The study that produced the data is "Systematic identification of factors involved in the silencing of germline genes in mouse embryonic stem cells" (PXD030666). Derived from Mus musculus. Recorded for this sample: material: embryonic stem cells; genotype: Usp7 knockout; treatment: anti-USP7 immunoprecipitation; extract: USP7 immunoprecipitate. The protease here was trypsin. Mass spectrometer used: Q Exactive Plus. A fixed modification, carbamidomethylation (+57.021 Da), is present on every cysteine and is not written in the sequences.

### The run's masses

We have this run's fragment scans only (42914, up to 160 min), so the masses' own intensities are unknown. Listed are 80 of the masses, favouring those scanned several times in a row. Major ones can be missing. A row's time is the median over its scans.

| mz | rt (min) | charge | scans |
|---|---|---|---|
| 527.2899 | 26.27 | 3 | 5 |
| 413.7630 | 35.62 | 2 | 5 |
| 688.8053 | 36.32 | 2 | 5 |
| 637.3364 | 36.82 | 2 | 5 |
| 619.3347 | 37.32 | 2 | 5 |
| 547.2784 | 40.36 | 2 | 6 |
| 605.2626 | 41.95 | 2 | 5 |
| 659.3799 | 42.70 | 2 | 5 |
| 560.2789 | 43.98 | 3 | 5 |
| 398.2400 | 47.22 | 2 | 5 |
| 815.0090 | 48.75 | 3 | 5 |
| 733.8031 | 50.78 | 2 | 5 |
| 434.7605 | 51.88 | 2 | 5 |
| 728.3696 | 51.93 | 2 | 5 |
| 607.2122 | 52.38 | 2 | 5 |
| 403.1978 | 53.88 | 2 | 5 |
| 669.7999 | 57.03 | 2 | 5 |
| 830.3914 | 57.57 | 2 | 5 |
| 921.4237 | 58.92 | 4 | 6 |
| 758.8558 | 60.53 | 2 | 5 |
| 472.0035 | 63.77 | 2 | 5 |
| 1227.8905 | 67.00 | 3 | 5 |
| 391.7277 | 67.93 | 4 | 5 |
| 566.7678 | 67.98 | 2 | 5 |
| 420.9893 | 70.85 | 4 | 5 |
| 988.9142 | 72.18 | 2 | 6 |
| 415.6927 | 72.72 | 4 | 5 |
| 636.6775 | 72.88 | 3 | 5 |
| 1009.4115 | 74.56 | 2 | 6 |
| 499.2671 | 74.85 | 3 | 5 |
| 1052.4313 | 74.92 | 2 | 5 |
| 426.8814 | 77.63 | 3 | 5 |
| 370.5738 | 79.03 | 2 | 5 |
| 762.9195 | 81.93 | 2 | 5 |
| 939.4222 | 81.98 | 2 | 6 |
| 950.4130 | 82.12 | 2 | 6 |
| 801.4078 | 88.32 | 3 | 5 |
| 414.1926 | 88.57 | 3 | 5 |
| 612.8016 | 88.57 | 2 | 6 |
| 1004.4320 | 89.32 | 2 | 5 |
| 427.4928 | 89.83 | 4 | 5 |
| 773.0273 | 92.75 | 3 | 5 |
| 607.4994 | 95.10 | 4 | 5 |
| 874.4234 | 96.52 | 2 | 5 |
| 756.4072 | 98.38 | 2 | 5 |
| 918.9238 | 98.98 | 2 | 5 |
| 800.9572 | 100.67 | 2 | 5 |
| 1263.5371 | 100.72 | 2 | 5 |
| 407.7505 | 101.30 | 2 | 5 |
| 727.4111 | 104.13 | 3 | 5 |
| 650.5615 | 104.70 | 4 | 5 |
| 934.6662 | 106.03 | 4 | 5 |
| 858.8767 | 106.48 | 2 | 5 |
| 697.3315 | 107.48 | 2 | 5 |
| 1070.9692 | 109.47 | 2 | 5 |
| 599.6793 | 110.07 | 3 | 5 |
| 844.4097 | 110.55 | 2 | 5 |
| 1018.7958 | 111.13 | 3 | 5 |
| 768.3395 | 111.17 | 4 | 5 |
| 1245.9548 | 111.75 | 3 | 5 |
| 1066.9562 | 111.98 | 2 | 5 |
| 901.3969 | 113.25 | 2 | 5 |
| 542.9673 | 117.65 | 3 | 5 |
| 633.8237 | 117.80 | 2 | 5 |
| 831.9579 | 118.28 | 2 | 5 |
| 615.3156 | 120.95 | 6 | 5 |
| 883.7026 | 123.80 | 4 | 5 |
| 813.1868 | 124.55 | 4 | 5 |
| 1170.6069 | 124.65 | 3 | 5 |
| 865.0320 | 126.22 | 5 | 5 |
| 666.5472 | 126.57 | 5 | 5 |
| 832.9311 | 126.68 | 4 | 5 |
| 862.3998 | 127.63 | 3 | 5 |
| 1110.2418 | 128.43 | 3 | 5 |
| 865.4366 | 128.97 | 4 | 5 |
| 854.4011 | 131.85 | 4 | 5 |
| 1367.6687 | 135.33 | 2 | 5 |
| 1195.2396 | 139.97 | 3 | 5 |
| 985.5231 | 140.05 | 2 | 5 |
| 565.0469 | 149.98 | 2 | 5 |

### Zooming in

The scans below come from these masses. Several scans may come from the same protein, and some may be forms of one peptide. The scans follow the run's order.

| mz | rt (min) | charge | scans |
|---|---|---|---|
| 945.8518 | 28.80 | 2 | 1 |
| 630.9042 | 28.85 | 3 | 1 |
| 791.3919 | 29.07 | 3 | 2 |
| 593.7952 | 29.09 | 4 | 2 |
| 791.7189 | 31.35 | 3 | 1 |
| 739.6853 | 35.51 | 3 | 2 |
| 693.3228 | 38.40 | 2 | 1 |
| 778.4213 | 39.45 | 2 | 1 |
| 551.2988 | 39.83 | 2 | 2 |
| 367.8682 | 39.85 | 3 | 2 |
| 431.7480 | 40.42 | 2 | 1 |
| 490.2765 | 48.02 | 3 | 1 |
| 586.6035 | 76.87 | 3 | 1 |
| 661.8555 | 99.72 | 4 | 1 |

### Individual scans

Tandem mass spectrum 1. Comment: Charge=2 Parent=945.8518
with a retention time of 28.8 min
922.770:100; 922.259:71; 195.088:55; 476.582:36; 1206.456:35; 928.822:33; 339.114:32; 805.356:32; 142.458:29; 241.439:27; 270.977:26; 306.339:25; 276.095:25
Candidate sequences: {"GHDGSCAGEEENCPSER": "60%"}
Peak labels: {"1206.456": "y10", "195.088": "b2"}

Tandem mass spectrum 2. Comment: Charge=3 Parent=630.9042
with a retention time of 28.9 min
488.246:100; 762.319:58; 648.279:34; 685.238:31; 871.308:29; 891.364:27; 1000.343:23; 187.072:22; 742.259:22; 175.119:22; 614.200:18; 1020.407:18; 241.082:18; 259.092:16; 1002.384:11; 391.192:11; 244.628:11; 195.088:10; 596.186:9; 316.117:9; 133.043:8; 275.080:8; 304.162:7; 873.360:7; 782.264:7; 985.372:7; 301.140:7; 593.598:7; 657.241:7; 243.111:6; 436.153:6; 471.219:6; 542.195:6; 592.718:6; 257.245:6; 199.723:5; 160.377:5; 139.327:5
Candidate sequences: {"GHDGSCAGEEENCPSER": "99%"}
Peak labels: {"175.119": "y1", "304.162": "y2", "391.192": "y3", "488.246": "y4", "244.628": "y4++", "648.279": "y5", "762.319": "y6", "891.364": "y7", "1020.407": "y8", "195.088": "b2", "614.200": "b6", "685.238": "b7", "742.259": "b8", "871.308": "b9", "436.153": "b9++", "1000.343": "b10", "471.219": "y4-NH3", "873.360": "y7-H2O", "596.186": "b6-H2O", "657.241": "a7", "187.072": "GE internal", "241.082": "EE-H2O internal", "259.092": "EE internal", "275.080": "NC internal", "316.117": "GEE internal", "133.043": "immonium C(cam)"}

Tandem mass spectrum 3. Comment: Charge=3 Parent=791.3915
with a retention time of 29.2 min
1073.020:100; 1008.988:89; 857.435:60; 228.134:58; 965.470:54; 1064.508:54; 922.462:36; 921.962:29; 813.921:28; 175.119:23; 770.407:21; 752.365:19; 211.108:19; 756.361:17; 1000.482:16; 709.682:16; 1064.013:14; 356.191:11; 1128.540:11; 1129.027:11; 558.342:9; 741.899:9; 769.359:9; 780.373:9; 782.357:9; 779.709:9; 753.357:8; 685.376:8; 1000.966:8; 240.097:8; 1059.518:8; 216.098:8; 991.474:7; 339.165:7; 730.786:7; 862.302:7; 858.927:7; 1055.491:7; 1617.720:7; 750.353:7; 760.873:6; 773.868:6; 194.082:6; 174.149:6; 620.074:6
Candidate sequences: {"VQQSSESSGNSRPQAEAAPGTKR": "90%"}
Peak labels: {"175.119": "y1", "558.342": "y5", "741.899": "y14++", "770.407": "y15++", "813.921": "y16++", "857.435": "y17++", "921.962": "y18++", "965.470": "y19++", "1008.988": "y20++", "1073.020": "y21++", "228.134": "b2", "356.191": "b3", "1000.482": "y20-NH3++", "1064.013": "y21-H2O++", "1064.508": "y21-NH3++", "1128.540": "y22-NH3++", "211.108": "b2-NH3", "339.165": "b3-NH3", "216.098": "QS internal", "922.462": "y18++ iso1"}

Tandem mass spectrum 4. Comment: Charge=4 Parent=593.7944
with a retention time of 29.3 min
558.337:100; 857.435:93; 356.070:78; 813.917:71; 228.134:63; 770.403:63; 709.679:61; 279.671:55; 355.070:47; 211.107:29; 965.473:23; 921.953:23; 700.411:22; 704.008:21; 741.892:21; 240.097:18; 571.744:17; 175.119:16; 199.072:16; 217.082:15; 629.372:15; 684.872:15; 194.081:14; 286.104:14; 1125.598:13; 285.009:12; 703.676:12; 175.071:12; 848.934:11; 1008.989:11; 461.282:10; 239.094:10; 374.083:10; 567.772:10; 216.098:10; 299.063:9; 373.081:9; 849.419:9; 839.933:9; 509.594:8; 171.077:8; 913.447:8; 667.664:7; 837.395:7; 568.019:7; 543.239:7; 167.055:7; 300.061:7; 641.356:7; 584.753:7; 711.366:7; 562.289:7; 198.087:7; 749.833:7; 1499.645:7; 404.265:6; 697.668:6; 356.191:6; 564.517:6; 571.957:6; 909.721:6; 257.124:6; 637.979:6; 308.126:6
The same neutral mass as scan 3, at another charge and at about the same time. The peaks in common include that scan's y5, y14++, y15++, y16++, y17++, y18++, y19++ and y20++.
Candidate sequences: {"VQQSSESSGNSRPQAEAAPGTKR": "99%"}
Peak labels: {"175.119": "y1", "404.265": "y3", "461.282": "y4", "558.337": "y5", "279.671": "y5++", "629.372": "y6", "700.411": "y7", "1125.598": "y11", "641.356": "y12++", "684.872": "y13++", "741.892": "y14++", "770.403": "y15++", "813.917": "y16++", "857.435": "y17++", "571.957": "y17+++", "921.953": "y18++", "965.473": "y19++", "1008.989": "y20++", "228.134": "b2", "356.191": "b3", "913.447": "y18-NH3++", "211.107": "b2-NH3", "175.071": "SS internal", "198.087": "QS-H2O internal", "199.072": "SE-H2O internal", "216.098": "QS internal", "217.082": "SE internal", "257.124": "QQ internal"}

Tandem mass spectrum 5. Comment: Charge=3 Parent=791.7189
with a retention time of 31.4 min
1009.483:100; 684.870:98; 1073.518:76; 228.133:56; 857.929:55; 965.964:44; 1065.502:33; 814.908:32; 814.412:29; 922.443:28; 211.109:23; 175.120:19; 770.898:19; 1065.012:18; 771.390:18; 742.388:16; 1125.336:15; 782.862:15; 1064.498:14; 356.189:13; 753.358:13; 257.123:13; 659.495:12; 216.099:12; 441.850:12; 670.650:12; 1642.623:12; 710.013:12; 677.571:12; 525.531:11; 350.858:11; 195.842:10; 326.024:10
Compared with scan 3, this peptide measures about 0.98 Da heavier. Shared peaks include scan 3's b2, b3 and y1. Moved by the same mass, divided by the ion's charge: that scan's y14++ to 742.388, y15++ to 770.898, y16++ to 814.412, y17++ to 857.929, y18++ to 922.443.
Candidate sequences: {"VQQSSESSGN[Deamidated]SRPQAEAAPGTKR": "90%"}
Peak labels: {"175.120": "y1", "684.870": "y13++", "742.388": "y14++", "770.898": "y15++", "814.412": "y16++", "857.929": "y17++", "922.443": "y18++", "965.964": "y19++", "1009.483": "y20++", "1073.518": "y21++", "228.133": "b2", "356.189": "b3", "1064.498": "y21-H2O++", "1065.012": "y21-NH3++", "211.109": "b2-NH3", "216.099": "QS internal", "257.123": "QQ internal", "814.908": "y16++ iso1"}

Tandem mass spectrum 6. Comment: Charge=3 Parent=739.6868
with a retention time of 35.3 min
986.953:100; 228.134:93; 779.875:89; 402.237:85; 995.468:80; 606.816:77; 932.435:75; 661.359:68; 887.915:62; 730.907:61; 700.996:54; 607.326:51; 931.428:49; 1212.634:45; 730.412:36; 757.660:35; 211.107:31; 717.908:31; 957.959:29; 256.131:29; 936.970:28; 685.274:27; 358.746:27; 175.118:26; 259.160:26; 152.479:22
Compared with scan 5, this peptide measures about 156.10 Da lighter. Shared peaks include that scan's b2. Moved by the same mass, divided by the ion's charge: that scan's y13++ to 606.816 (y12++ here), y17++ to 779.875 (y16++ here), y19++ to 887.915 (y18++ here), y20++ to 931.428 (y19++ here), y21++ to 995.468 (y20++ here).
Candidate sequences: {"VQQSSESSGN[Deamidated]SRPQAEAAPGTK": "90%"}
Peak labels: {"402.237": "y4", "1212.634": "y12", "606.816": "y12++", "779.875": "y16++", "887.915": "y18++", "931.428": "y19++", "995.468": "y20++", "228.134": "b2", "986.953": "y20-NH3++", "211.107": "b2-NH3", "256.131": "PGT internal"}

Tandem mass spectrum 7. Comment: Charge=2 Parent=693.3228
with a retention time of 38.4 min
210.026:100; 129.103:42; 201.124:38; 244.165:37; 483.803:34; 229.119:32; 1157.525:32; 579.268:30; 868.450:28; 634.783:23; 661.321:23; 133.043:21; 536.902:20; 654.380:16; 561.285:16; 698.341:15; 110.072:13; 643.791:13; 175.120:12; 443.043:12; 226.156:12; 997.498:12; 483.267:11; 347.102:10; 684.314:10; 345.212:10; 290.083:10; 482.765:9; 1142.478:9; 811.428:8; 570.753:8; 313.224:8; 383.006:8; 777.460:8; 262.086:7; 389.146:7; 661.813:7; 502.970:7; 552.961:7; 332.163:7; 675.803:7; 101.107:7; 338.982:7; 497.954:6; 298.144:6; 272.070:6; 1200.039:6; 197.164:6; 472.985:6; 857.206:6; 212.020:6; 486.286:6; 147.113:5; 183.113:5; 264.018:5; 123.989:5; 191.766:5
Candidate sequences: {"VECEGLHSETPK": "99%"}
Peak labels: {"147.113": "y1", "244.165": "y2", "345.212": "y3", "561.285": "y5", "698.341": "y6", "811.428": "y7", "868.450": "y8", "997.498": "y9", "1157.525": "y10", "579.268": "y10++", "643.791": "y11++", "229.119": "b2", "389.146": "b3", "1142.478": "b10", "129.103": "y1-H2O", "226.156": "y2-H2O", "570.753": "y10-NH3++", "634.783": "y11-H2O++", "201.124": "a2", "684.314": "precursor-H2O++", "262.086": "EC-CO internal", "272.070": "EC-H2O internal", "290.083": "EC internal", "347.102": "CEG internal", "101.107": "immonium K", "110.072": "immonium H", "133.043": "immonium C(cam)"}

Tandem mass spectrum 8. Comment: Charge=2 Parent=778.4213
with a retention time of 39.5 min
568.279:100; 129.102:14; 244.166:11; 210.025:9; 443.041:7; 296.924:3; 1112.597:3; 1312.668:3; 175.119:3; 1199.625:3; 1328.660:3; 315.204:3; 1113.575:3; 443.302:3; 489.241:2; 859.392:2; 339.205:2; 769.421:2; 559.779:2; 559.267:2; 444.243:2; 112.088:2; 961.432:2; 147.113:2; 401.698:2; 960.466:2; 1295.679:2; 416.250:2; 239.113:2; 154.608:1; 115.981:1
Candidate sequences: {"KVESPETNIDKAPK": "99%"}
Peak labels: {"147.113": "y1", "244.166": "y2", "315.204": "y3", "443.302": "y4", "1112.597": "y10", "1199.625": "y11", "1328.660": "y12", "444.243": "b4", "1312.668": "b12", "129.102": "y1-H2O", "339.205": "b3-H2O", "416.250": "a4", "769.421": "precursor-H2O++"}

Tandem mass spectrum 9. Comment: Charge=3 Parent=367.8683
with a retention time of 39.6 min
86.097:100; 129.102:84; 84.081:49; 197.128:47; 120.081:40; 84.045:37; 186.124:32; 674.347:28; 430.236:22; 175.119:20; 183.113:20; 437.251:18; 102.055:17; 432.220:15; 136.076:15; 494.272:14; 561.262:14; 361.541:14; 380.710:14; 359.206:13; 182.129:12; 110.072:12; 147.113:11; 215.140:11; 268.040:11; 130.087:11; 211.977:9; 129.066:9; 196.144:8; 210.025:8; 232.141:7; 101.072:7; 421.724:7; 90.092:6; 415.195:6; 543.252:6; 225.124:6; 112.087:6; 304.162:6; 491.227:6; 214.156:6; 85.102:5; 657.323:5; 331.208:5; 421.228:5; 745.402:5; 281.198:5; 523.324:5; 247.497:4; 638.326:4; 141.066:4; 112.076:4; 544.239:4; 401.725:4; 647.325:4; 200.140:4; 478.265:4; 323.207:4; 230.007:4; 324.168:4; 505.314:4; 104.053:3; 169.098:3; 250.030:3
Candidate sequences: {"ELGKLEQER": "99%"}
Peak labels: {"175.119": "y1", "304.162": "y2", "432.220": "y3", "561.262": "y4", "674.347": "y5", "401.725": "y6++", "430.236": "y7++", "415.195": "y3-NH3", "543.252": "y4-H2O", "544.239": "y4-NH3", "657.323": "y5-NH3", "421.228": "y7-H2O++", "421.724": "y7-NH3++", "478.265": "y8-NH3++", "225.124": "b2-H2O", "523.324": "b5-H2O", "102.055": "a1", "215.140": "a2", "84.045": "immonium E-H2O", "84.081": "immonium K-NH3", "86.097": "immonium L/I", "101.072": "immonium Q", "112.087": "immonium R-NH3"}

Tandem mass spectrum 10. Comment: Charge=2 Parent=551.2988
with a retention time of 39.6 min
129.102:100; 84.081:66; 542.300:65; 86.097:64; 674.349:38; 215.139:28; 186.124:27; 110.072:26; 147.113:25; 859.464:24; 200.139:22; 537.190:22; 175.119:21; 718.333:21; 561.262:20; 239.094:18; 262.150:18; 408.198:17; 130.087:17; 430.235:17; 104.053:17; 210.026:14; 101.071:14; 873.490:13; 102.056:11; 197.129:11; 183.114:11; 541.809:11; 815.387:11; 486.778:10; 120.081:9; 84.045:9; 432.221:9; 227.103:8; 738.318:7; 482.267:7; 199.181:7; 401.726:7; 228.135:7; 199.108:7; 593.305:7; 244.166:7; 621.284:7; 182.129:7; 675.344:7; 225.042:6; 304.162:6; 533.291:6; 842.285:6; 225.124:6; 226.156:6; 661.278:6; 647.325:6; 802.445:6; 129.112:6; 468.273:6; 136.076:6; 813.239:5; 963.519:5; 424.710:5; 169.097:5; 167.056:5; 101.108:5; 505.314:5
Same neutral mass as scan 9, at another charge and at about the same time. The peaks in common include scan 9's y1, y2, y3, y4, y5, y6++ and y7++.
Candidate sequences: {"ELGKLEQER": "99%"}
Peak labels: {"175.119": "y1", "304.162": "y2", "432.221": "y3", "561.262": "y4", "674.349": "y5", "802.445": "y6", "401.726": "y6++", "859.464": "y7", "430.235": "y7++", "486.778": "y8++", "225.124": "b2-H2O", "102.056": "a1", "215.139": "a2", "84.045": "immonium E-H2O", "84.081": "immonium K-NH3", "86.097": "immonium L/I", "101.071": "immonium Q", "101.108": "immonium K", "129.112": "immonium R"}

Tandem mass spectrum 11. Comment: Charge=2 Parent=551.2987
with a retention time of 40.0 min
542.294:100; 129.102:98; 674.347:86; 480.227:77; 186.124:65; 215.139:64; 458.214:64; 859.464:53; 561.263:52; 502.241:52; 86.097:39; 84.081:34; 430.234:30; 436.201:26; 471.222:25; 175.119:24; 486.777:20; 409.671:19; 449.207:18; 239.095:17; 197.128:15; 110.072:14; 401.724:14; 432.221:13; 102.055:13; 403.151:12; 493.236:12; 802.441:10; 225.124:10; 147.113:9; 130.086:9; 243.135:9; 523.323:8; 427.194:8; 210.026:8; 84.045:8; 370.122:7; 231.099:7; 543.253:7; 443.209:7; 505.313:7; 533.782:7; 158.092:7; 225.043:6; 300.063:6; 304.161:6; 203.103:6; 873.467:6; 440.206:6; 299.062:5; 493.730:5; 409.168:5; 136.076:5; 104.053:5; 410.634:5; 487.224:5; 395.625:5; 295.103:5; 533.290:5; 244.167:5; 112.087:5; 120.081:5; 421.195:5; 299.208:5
The same precursor as scan 10 and at about the same time. Shared peaks include that scan's y3, y4, y5, y6, y6++, y7, y7++ and y8++.
Candidate sequences: {"ELGKLEQER": "99%"}
Peak labels: {"175.119": "y1", "304.161": "y2", "432.221": "y3", "561.263": "y4", "674.347": "y5", "802.441": "y6", "401.724": "y6++", "859.464": "y7", "430.234": "y7++", "486.777": "y8++", "243.135": "b2", "158.092": "y1-NH3", "543.253": "y4-H2O", "225.124": "b2-H2O", "523.323": "b5-H2O", "102.055": "a1", "215.139": "a2", "542.294": "precursor-H2O++", "186.124": "GK internal", "299.208": "LGK internal", "84.045": "immonium E-H2O", "84.081": "immonium K-NH3", "86.097": "immonium L/I", "112.087": "immonium R-NH3"}

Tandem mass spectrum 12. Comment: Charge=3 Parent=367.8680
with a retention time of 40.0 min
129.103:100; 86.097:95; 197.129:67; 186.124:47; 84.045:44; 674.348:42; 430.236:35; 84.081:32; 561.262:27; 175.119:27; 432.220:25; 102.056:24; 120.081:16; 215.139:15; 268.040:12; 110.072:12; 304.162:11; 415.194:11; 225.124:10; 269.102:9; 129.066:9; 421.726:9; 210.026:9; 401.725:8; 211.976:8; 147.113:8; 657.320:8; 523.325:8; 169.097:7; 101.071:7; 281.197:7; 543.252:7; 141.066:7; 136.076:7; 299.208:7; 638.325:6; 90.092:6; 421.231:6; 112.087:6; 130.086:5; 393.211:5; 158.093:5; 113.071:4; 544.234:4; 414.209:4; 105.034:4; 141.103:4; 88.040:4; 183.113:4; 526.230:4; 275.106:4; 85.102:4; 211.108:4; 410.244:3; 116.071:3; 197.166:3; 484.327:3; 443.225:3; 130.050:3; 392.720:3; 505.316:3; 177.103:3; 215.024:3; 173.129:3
The same neutral mass as scan 11, at another charge and at about the same time. Shared peaks include scan 11's y1, y2, y3, y4, y5, y6++ and y7++.
Candidate sequences: {"ELGKLEQER": "99%"}
Peak labels: {"175.119": "y1", "304.162": "y2", "432.220": "y3", "561.262": "y4", "674.348": "y5", "401.725": "y6++", "430.236": "y7++", "158.093": "y1-NH3", "414.209": "y3-H2O", "415.194": "y3-NH3", "543.252": "y4-H2O", "544.234": "y4-NH3", "657.320": "y5-NH3", "392.720": "y6-H2O++", "393.211": "y6-NH3++", "421.231": "y7-H2O++", "421.726": "y7-NH3++", "225.124": "b2-H2O", "410.244": "b4-H2O", "523.325": "b5-H2O", "102.056": "a1", "215.139": "a2", "186.124": "GK internal", "299.208": "LGK internal", "84.045": "immonium E-H2O", "84.081": "immonium K-NH3", "86.097": "immonium L/I", "101.071": "immonium Q", "112.087": "immonium R-NH3"}

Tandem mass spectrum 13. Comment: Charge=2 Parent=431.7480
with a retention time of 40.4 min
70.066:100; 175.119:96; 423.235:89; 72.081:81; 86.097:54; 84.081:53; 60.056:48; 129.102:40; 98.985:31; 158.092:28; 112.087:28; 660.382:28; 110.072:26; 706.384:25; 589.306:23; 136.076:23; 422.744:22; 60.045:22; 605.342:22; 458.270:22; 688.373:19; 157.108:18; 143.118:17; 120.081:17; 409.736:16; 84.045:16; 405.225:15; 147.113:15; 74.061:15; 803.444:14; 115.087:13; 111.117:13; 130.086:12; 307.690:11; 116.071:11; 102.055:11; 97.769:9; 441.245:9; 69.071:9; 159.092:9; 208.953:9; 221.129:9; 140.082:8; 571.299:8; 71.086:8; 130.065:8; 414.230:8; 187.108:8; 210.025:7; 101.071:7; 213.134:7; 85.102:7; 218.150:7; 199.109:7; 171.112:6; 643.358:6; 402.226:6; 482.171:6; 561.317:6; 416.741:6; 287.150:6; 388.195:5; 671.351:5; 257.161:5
Candidate sequences: {"RTFPSVR": "99%"}
Peak labels: {"175.119": "y1", "458.270": "y4", "605.342": "y5", "706.384": "y6", "405.225": "b3", "589.306": "b5", "688.373": "b6", "157.108": "y1-H2O", "158.092": "y1-NH3", "257.161": "y2-NH3", "441.245": "y4-NH3", "221.129": "y4-NH3++", "388.195": "b3-NH3", "571.299": "b5-H2O", "671.351": "b6-NH3", "660.382": "a6", "422.744": "precursor-H2O++", "423.235": "precursor-NH3++", "187.108": "SV internal", "60.045": "immonium S", "70.066": "immonium P", "72.081": "immonium V", "74.061": "immonium T", "112.087": "immonium R-NH3", "120.081": "immonium F"}

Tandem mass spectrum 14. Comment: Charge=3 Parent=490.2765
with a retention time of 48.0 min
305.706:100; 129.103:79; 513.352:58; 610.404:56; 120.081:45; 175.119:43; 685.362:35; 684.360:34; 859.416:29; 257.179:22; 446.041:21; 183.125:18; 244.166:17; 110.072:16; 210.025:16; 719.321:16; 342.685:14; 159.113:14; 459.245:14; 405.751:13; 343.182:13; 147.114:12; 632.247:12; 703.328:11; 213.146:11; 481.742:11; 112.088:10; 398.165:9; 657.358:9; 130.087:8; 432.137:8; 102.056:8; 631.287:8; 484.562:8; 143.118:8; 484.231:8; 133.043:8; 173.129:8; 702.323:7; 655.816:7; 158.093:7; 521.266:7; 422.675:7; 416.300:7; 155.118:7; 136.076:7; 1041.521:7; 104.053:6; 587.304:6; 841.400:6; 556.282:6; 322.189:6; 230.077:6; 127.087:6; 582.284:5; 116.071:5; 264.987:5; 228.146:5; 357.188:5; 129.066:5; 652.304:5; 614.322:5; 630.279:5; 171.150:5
Candidate sequences: {"KLSVGGDSDPPLKR": "99%"}
Peak labels: {"175.119": "y1", "416.300": "y3", "513.352": "y4", "257.179": "y4++", "610.404": "y5", "305.706": "y5++", "521.266": "y10++", "614.322": "y12++", "657.358": "b7", "859.416": "b9", "158.093": "y1-NH3", "841.400": "b9-H2O", "230.077": "GGD internal", "112.088": "immonium R-NH3"}

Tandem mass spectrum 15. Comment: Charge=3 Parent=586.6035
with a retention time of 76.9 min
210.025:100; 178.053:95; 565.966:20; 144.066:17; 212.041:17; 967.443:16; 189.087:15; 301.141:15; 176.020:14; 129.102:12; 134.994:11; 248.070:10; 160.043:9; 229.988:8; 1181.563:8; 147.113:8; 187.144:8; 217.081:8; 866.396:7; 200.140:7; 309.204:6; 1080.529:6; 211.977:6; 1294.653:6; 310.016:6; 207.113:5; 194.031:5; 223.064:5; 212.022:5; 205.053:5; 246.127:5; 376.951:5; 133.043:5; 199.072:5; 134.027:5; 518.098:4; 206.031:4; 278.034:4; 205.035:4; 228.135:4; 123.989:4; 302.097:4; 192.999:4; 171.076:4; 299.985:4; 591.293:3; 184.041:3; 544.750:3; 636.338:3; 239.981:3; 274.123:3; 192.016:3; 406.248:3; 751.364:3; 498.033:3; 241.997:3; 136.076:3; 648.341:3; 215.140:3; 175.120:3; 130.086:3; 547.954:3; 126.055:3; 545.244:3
Candidate sequences: {"DTSCLTLTDDTEMKK": "99%"}
Peak labels: {"147.113": "y1", "406.248": "y3", "636.338": "y5", "751.364": "y6", "866.396": "y7", "967.443": "y8", "1080.529": "y9", "1181.563": "y10", "591.293": "y10++", "1294.653": "y11", "217.081": "b2", "129.102": "y1-H2O", "130.086": "y1-NH3", "199.072": "b2-H2O", "189.087": "a2", "133.043": "immonium C(cam)"}

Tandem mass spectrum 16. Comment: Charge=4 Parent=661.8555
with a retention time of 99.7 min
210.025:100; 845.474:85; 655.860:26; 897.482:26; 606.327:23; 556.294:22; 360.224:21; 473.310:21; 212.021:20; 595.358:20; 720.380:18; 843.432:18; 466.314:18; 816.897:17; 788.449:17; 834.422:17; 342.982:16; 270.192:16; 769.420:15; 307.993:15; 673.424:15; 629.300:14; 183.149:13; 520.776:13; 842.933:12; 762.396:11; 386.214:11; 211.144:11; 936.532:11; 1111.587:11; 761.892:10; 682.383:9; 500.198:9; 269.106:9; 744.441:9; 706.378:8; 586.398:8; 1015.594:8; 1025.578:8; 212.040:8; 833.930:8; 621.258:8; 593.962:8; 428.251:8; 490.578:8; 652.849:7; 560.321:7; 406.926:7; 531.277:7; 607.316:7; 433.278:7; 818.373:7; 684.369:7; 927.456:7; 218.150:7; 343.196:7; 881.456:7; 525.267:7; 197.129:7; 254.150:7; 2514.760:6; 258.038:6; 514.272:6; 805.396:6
Candidate sequences: {"RLPVESSQKGEVETSGIGDSILNVK selected as M+2": "99%"}
Peak labels: {"360.224": "y3", "473.310": "y4", "586.398": "y5", "673.424": "y6", "788.449": "y7", "845.474": "y8", "1015.594": "y10", "270.192": "b2", "466.314": "b4", "595.358": "b5", "682.383": "b6", "769.420": "b7", "897.482": "b8", "1025.578": "b9", "606.327": "b11++", "655.860": "b12++", "720.380": "b13++", "514.272": "b14+++", "842.933": "b16++", "343.196": "y3-NH3", "386.214": "y7-NH3++", "761.892": "b14-H2O++", "762.396": "b14-NH3++", "833.930": "b16-H2O++", "834.422": "b16-NH3++", "183.149": "LP-CO internal", "197.129": "PV internal", "211.144": "LP internal", "428.251": "SILN internal", "843.432": "b16++ iso1"}

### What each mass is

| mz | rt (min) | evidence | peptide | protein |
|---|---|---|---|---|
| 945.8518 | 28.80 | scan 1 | GHDGSCAGEEENCPSER (uncertain) | Arhgap11a, if the peptide is right |
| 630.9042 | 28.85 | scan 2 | GHDGSCAGEEENCPSER | Arhgap11a |
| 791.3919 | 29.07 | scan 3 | VQQSSESSGNSRPQAEAAPGTKR | Zc3h11a |
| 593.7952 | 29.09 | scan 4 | VQQSSESSGNSRPQAEAAPGTKR | Zc3h11a |
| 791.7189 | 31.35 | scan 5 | VQQSSESSGN[Deamidated]SRPQAEAAPGTKR | Zc3h11a |
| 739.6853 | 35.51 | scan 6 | VQQSSESSGN[Deamidated]SRPQAEAAPGTK | Zc3h11a |
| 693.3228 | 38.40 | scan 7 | VECEGLHSETPK | Arhgap11a |
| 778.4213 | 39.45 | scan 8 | KVESPETNIDKAPK | Zc3h11a |
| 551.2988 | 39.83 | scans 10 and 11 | ELGKLEQER | Ofd1 |
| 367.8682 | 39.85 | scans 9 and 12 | ELGKLEQER | Ofd1 |
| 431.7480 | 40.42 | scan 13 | RTFPSVR | - |
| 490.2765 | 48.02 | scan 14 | KLSVGGDSDPPLKR | Zc3h11a |
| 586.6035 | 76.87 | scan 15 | DTSCLTLTDDTEMKK | Zc3h11a |
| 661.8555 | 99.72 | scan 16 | RLPVESSQKGEVETSGIGDSILNVK selected as M+2 | Zc3h11a |

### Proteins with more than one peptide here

- Scans 2 and 7: 2 peptides of Rho GTPase-activating protein 11A (Arhgap11a, Q80Y19). These scans cover residues 636-652 and 677-688 of its 987 residues. Scan 1 may belong here too.
- Scans 3, 4, 5, 6, 8, 14, 15 and 16: 6 peptides of Zinc finger CCCH domain-containing protein 11A (Zc3h11a, Q6NZF1). These scans cover residues 287-300, 309-322, 404-418, 461-483 and 593-617 of its 792 residues.